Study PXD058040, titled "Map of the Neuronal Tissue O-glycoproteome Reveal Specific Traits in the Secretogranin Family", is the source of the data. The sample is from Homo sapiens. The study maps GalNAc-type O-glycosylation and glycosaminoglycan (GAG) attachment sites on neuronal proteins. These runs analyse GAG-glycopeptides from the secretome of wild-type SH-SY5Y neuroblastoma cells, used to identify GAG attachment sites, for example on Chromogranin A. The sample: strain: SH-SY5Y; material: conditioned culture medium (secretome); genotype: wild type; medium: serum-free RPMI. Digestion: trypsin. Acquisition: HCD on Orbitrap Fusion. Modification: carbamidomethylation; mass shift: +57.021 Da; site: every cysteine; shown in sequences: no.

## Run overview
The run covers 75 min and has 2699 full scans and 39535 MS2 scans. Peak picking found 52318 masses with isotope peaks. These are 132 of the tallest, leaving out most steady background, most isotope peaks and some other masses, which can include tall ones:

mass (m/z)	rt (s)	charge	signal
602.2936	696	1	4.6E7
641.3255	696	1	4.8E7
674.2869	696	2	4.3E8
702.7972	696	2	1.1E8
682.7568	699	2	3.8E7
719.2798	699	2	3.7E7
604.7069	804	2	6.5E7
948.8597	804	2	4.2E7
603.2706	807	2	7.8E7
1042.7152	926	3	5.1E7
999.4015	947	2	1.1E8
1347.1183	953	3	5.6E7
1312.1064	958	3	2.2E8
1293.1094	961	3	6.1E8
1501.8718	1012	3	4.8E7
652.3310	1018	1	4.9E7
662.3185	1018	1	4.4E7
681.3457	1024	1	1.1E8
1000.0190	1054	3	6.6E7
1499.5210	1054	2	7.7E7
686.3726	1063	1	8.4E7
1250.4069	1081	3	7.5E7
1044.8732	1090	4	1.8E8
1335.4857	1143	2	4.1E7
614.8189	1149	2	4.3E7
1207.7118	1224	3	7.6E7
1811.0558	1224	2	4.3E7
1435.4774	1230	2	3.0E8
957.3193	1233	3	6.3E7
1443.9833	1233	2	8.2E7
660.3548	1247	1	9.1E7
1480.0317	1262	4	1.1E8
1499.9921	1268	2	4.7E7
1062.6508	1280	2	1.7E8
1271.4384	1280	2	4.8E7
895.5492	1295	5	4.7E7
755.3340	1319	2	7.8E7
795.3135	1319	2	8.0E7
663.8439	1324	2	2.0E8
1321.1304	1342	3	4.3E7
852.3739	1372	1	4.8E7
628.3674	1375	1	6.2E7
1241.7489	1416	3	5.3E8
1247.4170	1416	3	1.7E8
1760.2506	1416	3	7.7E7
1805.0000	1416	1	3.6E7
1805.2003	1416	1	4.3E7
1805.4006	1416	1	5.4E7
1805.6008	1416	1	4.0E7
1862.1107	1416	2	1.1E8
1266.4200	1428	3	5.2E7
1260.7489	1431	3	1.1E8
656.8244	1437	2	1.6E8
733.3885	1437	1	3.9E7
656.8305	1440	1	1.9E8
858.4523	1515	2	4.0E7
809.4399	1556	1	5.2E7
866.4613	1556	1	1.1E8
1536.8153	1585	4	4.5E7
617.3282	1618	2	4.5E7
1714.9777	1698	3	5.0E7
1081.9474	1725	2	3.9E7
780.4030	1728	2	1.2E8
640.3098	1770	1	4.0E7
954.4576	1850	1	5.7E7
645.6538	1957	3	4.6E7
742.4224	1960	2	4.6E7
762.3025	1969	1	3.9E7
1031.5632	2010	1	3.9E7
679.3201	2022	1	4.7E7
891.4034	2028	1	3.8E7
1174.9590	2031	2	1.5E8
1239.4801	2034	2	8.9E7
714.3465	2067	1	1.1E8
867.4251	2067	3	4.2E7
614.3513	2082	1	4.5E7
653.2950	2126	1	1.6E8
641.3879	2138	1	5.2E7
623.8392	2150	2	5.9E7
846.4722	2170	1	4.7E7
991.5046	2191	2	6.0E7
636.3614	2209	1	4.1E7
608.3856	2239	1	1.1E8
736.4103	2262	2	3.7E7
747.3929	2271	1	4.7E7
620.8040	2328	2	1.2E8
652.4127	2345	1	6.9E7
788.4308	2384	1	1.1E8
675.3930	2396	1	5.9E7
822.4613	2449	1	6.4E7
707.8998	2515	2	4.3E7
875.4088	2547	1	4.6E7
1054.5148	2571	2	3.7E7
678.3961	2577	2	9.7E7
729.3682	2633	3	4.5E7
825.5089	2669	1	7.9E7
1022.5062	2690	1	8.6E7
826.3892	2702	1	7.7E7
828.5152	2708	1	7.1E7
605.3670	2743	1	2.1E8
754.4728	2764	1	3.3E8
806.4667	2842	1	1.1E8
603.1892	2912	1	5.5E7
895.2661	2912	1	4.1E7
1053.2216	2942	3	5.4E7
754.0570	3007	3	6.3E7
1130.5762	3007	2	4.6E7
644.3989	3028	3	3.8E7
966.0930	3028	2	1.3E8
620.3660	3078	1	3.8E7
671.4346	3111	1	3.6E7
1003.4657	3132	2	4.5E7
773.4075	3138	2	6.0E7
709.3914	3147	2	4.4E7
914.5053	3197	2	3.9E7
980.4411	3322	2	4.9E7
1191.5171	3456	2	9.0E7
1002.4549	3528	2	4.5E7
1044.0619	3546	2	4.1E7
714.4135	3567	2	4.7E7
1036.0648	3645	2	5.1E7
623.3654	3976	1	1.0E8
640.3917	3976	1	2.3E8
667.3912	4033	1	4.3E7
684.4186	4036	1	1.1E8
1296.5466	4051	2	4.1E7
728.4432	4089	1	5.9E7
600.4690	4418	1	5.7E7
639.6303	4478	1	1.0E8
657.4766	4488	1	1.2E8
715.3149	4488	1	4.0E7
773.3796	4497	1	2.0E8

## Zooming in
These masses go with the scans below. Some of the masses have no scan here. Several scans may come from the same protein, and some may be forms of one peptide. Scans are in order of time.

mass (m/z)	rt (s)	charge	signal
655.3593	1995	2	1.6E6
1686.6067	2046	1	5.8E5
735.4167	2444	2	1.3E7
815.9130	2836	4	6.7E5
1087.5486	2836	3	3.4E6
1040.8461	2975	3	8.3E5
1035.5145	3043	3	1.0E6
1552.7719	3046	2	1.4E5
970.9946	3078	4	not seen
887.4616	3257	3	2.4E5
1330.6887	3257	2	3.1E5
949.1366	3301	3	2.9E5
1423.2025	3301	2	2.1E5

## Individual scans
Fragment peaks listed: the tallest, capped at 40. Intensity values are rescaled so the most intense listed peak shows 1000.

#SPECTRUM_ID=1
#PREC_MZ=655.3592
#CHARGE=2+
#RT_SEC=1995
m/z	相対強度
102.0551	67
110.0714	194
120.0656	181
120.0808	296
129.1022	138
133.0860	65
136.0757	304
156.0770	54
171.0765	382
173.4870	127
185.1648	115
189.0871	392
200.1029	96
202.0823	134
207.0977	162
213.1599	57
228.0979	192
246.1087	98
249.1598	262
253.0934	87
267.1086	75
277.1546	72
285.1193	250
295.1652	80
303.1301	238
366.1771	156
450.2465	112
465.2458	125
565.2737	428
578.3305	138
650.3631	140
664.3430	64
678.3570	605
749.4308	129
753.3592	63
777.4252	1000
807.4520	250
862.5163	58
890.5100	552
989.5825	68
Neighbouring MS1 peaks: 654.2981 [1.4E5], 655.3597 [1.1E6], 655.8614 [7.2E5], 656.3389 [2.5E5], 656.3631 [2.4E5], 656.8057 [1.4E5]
Candidate: AQIHDLVLVGGST - 99%
Fragment annotation: y1-18 at 102.0551; immonium H at 110.0714; y1 at 120.0656; internal LV-28 at 185.1648; y2-18 at 189.0871; b2 at 200.1029; internal GGS at 202.0823; y2 at 207.0977; internal LV at 213.1599; y3-18 at 246.1087; internal HD at 253.0934; y4-18 at 303.1301; internal IHD at 366.1771; b4 at 450.2465; internal HDLV at 465.2458; b5 at 565.2737; a6 at 650.3631; b6 at 678.3570; a7 at 749.4308; b7 at 777.4252; a8 at 862.5163; b8 at 890.5100; b9 at 989.5825

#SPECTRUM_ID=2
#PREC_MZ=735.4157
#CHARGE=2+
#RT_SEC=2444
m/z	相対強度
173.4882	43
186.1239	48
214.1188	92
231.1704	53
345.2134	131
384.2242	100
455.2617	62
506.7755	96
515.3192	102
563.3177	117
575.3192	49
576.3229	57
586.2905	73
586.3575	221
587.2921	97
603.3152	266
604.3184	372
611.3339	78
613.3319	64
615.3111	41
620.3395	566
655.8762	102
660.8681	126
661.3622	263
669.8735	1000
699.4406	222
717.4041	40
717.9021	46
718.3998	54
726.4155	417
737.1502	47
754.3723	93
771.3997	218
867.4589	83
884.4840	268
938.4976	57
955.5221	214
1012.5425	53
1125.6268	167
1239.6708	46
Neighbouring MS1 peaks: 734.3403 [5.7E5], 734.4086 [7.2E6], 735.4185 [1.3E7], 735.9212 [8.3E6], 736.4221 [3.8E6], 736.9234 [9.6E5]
Candidate: QATKDAGVIAGLNVL - 90%
Fragment annotation: internal NV-28 at 186.1239; internal NV at 214.1188; y2 at 231.1704; y3 at 345.2134; internal GLNV at 384.2242; b11(2+) at 506.7755; y5 at 515.3192; b12(2+) at 563.3177; y6 at 586.3575; b13-18(2+) at 611.3339; b6 at 615.3111; b13(2+) at 620.3395; b14-18(2+) at 660.8681; b14-17(2+) at 661.3622; b14(2+) at 669.8735; y7 at 699.4406; parent-18(2+) at 726.4155; b8-17 at 754.3723; b8 at 771.3997; b9-17 at 867.4589; b9 at 884.4840; b10-17 at 938.4976; b10 at 955.5221; b11 at 1012.5425; b12 at 1125.6268; b13 at 1239.6708

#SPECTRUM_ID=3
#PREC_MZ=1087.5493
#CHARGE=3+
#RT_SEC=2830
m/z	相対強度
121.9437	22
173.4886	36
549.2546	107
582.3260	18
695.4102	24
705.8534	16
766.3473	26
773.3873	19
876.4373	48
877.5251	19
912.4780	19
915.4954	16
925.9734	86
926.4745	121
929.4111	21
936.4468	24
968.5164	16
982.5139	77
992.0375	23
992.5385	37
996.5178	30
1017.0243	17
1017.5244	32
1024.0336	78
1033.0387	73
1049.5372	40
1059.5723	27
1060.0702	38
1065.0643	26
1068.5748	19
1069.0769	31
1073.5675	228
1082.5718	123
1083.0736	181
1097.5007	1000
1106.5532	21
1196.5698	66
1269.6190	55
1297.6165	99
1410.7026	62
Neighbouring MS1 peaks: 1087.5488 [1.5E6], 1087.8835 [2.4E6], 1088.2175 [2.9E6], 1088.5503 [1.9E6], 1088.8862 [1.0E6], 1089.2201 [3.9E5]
Candidate: MKEIAEAYLGYPVTNAVITVPAYFNDSQR - 90%
Fragment annotation: y9(2+) at 549.2546; internal PVTNAV at 582.3260; y12(2+) at 705.8534; y6 at 766.3473; b7 at 773.3873; b16(2+) at 876.4373; b17(2+) at 925.9734; b17(2+) isotope at 926.4745; y7 at 929.4111; b8 at 936.4468; b18(2+) at 982.5139; y18(2+) at 996.5178; b19-18(2+) at 1024.0336; b19(2+) at 1033.0387; b9 at 1049.5372; b20-18(2+) at 1073.5675; b20(2+) at 1082.5718; b20(2+) isotope at 1083.0736; y9 at 1097.5007; b10 at 1106.5532; y10 at 1196.5698; b11 at 1269.6190; y11 at 1297.6165; y12 at 1410.7026

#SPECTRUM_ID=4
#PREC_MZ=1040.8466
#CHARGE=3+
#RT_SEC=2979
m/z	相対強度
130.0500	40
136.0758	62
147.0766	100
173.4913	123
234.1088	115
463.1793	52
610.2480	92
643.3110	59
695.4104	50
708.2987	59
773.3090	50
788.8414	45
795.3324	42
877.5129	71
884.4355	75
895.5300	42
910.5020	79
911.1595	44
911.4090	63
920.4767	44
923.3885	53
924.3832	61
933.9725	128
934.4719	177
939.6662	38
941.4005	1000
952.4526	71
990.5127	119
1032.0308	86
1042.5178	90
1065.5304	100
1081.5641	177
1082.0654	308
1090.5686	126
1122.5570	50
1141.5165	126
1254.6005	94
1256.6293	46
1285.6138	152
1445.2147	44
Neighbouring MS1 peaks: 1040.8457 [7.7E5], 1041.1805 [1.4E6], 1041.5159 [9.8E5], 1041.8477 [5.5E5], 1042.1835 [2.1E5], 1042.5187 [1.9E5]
Candidate: M(+15.99)KEIAEAYLGYPVTNAVITVPAYFNDSQ - 90%
Fragment annotation: y1-17 at 130.0500; immonium Y at 136.0758; y1 at 147.0766; y2 at 234.1088; y4 at 463.1793; y5 at 610.2480; b11(2+) at 643.3110; internal PAYFND at 708.2987; y6 at 773.3090; b16(2+) at 884.4355; y8-18 at 923.3885; y8-17 at 924.3832; b17(2+) at 933.9725; b17(2+) isotope at 934.4719; y8 at 941.4005; b8 at 952.4526; b18(2+) at 990.5127; b19-18(2+) at 1032.0308; b9 at 1065.5304; b20-18(2+) at 1081.5641; b20-17(2+) at 1082.0654; b20(2+) at 1090.5686; b10 at 1122.5570; y10 at 1141.5165; y11 at 1254.6005; b11 at 1285.6138

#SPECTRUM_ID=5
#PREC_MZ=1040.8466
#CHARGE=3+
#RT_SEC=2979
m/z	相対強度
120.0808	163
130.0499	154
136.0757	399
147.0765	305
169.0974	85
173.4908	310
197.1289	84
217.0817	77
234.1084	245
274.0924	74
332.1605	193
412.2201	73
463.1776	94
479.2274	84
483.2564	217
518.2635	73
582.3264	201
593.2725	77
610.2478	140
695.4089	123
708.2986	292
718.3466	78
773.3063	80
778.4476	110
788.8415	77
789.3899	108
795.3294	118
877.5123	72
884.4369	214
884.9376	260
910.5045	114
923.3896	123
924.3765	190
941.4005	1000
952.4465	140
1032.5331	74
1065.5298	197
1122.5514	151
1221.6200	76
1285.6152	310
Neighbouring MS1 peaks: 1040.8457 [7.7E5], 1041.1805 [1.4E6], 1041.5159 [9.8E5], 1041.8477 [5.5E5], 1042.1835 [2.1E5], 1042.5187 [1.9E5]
The same precursor as scan 4 and at about the same time. The peaks in common include scan 4's b11, b16(2+), y1, y2, y4, y5, y6 and y8.
Candidate: M(+15.99)KEIAEAYLGYPVTNAVITVPAYFNDSQ - 99%
Fragment annotation: immonium F at 120.0808; y1-17 at 130.0499; immonium Y at 136.0757; y1 at 147.0765; internal PA at 169.0974; internal PV at 197.1289; y2-17 at 217.0817; y2 at 234.1084; internal PAY at 332.1605; internal PVTN at 412.2201; y4 at 463.1776; internal PAYF at 479.2274; internal PVTNA at 483.2564; b4 at 518.2635; internal PVTNAV at 582.3264; internal PAYFN at 593.2725; y5 at 610.2478; internal PAYFND at 708.2986; b6 at 718.3466; y6 at 773.3063; b7 at 789.3899; b16(2+) at 884.4369; b16(2+) isotope at 884.9376; y8-18 at 923.3896; y8-17 at 924.3765; y8 at 941.4005; b8 at 952.4465; b9 at 1065.5298; b10 at 1122.5514; b11-64 at 1221.6200; b11 at 1285.6152

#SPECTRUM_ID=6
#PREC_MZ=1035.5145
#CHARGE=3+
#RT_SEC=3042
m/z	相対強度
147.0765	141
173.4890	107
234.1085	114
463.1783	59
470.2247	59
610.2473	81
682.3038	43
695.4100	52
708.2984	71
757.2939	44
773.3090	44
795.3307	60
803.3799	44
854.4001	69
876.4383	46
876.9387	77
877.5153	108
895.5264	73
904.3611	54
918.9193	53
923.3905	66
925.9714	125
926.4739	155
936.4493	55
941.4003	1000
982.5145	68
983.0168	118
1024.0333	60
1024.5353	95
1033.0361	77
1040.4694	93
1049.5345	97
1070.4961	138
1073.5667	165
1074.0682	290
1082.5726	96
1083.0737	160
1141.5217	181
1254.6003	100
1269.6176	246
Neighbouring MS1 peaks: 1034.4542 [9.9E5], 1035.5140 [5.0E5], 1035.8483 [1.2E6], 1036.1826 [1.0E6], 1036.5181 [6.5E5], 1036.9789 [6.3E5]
Relative to scan 4, the neutral mass is about 16.00 Da lighter. Shared peaks include that scan's y1, y2, y4, y5, y6, y8, y10 and y11. Shifted by that mass, divided by the ion's charge: scan 4's b8 to 936.4493, b9 to 1049.5345, b11 to 1269.6176, b16(2+) to 876.4383, b17(2+) to 925.9714.
Candidate: MKEIAEAYLGYPVTNAVITVPAYFNDSQ - 90%
Fragment annotation: y1 at 147.0765; y2 at 234.1085; y4 at 463.1783; y5 at 610.2473; internal PAYFND at 708.2984; y6 at 773.3090; b16(2+) at 876.4383; b16(2+) isotope at 876.9387; y8-18 at 923.3905; b17(2+) at 925.9714; b17(2+) isotope at 926.4739; b8 at 936.4493; y8 at 941.4003; b18(2+) at 982.5145; b18(2+) isotope at 983.0168; b19-18(2+) at 1024.0333; b19-18(2+) isotope at 1024.5353; b19(2+) at 1033.0361; y9 at 1040.4694; b9 at 1049.5345; b20-18(2+) at 1073.5667; b20-17(2+) at 1074.0682; b20(2+) at 1082.5726; b20(2+) isotope at 1083.0737; y10 at 1141.5217; y11 at 1254.6003; b11 at 1269.6176

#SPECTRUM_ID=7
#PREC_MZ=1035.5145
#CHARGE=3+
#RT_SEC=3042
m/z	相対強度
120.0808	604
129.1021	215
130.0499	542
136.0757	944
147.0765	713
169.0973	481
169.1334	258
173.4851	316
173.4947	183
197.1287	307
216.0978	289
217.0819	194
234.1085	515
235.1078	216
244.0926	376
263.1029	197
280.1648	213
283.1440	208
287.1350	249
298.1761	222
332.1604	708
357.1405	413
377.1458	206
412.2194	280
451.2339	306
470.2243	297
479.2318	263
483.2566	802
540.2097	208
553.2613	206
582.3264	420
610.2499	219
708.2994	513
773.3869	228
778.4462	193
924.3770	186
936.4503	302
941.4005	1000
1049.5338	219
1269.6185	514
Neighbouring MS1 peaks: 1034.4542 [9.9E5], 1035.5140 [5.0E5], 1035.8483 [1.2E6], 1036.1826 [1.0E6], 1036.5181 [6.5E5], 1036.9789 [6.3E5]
Same precursor as scan 6 and at about the same time. Recurring here: scan 6's b8, b9, b11, y1, y2, y5 and y8.
Candidate: MKEIAEAYLGYPVTNAVITVPAYFNDSQ - 90%
Fragment annotation: immonium F at 120.0808; y1-17 at 130.0499; immonium Y at 136.0757; y1 at 147.0765; internal PA at 169.0973; internal PV-28 at 169.1334; internal PV at 197.1287; y2-18 at 216.0978; y2-17 at 217.0819; y2 at 234.1085; internal AY at 235.1078; internal PVT-18 at 280.1648; internal TNA at 287.1350; internal PVT at 298.1761; internal PAY at 332.1604; internal FND at 377.1458; internal PVTN at 412.2194; internal PAYF at 479.2318; internal PVTNA at 483.2566; internal YFND at 540.2097; internal PVTNAV at 582.3264; y5 at 610.2499; internal PAYFND at 708.2994; b7 at 773.3869; y8-17 at 924.3770; b8 at 936.4503; y8 at 941.4005; b9 at 1049.5338; b11 at 1269.6185

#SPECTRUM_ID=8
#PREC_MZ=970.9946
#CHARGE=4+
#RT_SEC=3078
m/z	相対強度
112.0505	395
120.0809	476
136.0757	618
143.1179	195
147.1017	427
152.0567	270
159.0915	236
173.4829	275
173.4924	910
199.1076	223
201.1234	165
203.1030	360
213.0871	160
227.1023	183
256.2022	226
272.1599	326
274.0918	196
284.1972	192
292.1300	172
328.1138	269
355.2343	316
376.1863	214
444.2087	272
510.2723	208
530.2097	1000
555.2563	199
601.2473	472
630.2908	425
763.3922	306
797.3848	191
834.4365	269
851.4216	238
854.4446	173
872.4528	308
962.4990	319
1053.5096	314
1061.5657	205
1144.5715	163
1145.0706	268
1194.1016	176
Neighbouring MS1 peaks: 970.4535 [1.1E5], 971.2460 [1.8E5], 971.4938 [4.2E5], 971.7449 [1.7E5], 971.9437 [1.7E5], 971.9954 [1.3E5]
Candidate: LLQDFFNGRDLNKSINPDEAVAYGAAVQAAILM(+15.99)GDK - 60%; or something else - 40%
Fragment annotation: immonium F at 120.0809; immonium Y at 136.0757; internal AYG at 292.1300; b3 at 355.2343; y7 at 763.3922; y8 at 834.4365; b15-18(2+) at 872.4528; y9 at 962.4990; y10 at 1061.5657; b20(2+) at 1144.5715; b20(2+) isotope at 1145.0706; b21(2+) at 1194.1016

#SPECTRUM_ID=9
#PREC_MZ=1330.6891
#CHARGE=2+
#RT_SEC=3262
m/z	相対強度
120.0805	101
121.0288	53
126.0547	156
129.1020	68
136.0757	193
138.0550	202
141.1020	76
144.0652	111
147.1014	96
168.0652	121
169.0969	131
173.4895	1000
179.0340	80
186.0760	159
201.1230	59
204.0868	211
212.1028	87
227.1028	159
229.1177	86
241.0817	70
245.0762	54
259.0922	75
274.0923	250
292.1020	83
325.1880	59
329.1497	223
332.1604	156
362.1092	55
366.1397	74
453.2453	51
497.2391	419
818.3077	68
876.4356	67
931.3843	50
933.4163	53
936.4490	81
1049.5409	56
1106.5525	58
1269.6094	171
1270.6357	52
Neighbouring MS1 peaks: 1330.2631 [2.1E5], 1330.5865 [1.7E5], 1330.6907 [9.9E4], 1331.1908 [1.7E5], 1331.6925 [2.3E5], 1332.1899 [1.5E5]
Against scan 6, this peptide measures about 444.16 Da lighter. The peaks in common include that scan's b8, b9, b11 and b16(2+). Shifted by that mass: that scan's y6 to 329.1497 (y2 here), y8 to 497.2391 (y4 here).
Candidate: MKEIAEAYLGYPVTNAVITVPAYF - 90%
Fragment annotation: immonium F at 120.0805; immonium Y at 136.0757; y2 at 329.1497; internal PAY at 332.1604; y4 at 497.2391; b16(2+) at 876.4356; b8 at 936.4490; b9 at 1049.5409; b10 at 1106.5525; b11 at 1269.6094

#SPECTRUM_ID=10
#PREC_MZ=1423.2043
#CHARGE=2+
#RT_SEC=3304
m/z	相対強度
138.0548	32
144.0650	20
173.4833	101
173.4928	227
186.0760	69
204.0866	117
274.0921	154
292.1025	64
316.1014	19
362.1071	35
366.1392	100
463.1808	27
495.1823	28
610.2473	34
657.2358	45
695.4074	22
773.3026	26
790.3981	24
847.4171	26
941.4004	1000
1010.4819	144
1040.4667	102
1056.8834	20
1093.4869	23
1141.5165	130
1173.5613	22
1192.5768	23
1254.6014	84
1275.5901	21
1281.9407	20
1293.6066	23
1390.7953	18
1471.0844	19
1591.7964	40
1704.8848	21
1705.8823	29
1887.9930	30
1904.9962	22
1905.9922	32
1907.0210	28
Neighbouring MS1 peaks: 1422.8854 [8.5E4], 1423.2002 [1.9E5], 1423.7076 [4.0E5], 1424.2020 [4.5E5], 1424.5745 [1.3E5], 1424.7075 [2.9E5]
Against scan 6, the neutral mass is about 259.13 Da lighter. The peaks in common include that scan's y4, y5, y6, y8, y9, y10 and y11. Shifted by that mass: that scan's b9 to 790.3981 (b7 here), b11 to 1010.4819 (b9 here).
Candidate: EIAEAYLGYPVTNAVITVPAYFNDSQ - 90%
Fragment annotation: y4 at 463.1808; y5 at 610.2473; y6 at 773.3026; b7 at 790.3981; b8 at 847.4171; y8 at 941.4004; b9 at 1010.4819; y9 at 1040.4667; y10 at 1141.5165; y11 at 1254.6014; b15 at 1591.7964; b16 at 1704.8848; b16 isotope at 1705.8823; b18 at 1904.9962; b18 isotope at 1905.9922

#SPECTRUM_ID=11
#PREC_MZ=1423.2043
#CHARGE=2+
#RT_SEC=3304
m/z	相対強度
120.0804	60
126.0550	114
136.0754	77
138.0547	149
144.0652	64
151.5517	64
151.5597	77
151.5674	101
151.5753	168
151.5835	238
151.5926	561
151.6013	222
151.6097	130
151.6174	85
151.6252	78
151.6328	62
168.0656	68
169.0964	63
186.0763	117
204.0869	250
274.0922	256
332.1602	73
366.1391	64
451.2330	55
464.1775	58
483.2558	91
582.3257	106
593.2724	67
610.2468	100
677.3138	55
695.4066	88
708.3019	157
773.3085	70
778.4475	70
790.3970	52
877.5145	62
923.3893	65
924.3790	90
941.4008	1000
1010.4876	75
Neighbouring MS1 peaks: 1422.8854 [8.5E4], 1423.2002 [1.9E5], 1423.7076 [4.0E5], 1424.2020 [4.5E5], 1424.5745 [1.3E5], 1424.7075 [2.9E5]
The same precursor as scan 10 and at about the same time. The peaks in common include scan 10's b7, b9, y5, y6 and y8.
Candidate: EIAEAYLGYPVTNAVITVPAYFNDSQ - 60%; or something else - 40%
Fragment annotation: immonium F at 120.0804; immonium Y at 136.0754; internal PAY at 332.1602; internal FNDS at 464.1775; internal PVTNA at 483.2558; internal PVTNAV at 582.3257; internal PAYFN at 593.2724; y5 at 610.2468; b6 at 677.3138; internal PAYFND at 708.3019; y6 at 773.3085; b7 at 790.3970; y8-18 at 923.3893; y8-17 at 924.3790; y8 at 941.4008; b9 at 1010.4876

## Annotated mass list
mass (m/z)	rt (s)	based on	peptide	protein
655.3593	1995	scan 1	AQIHDLVLVGGST	HSPA1A
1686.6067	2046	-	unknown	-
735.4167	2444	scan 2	QATKDAGVIAGLNVL	HSPA1A (or a close relative)
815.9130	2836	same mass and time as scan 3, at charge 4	MKEIAEAYLGYPVTNAVITVPAYFNDSQR	HSPA1A
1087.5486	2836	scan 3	MKEIAEAYLGYPVTNAVITVPAYFNDSQR	HSPA1A
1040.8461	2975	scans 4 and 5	M(+15.99)KEIAEAYLGYPVTNAVITVPAYFNDSQ	HSPA1A
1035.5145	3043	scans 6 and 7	MKEIAEAYLGYPVTNAVITVPAYFNDSQ	HSPA1A
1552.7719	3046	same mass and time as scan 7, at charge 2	MKEIAEAYLGYPVTNAVITVPAYFNDSQ	HSPA1A
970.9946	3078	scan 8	LLQDFFNGRDLNKSINPDEAVAYGAAVQAAILM(+15.99)GDK (uncertain)	HSPA1A, if the peptide is right
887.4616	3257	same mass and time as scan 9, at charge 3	MKEIAEAYLGYPVTNAVITVPAYF	HSPA1A
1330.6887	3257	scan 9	MKEIAEAYLGYPVTNAVITVPAYF	HSPA1A
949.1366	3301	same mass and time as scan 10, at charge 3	EIAEAYLGYPVTNAVITVPAYFNDSQ	HSPA1A
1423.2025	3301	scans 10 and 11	EIAEAYLGYPVTNAVITVPAYFNDSQ	HSPA1A

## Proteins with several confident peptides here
- Scans 1, 2, 3, 4, 5, 6, 7, 9 and 10: 6 peptides of Heat shock 70 kDa protein 1A (HSPA1A, P0DMV8). These scans cover residues 127-170 and 329-341 of its 641 residues. 1 of the peptides could also come from a close relative. Scans 8 and 11 may belong here too.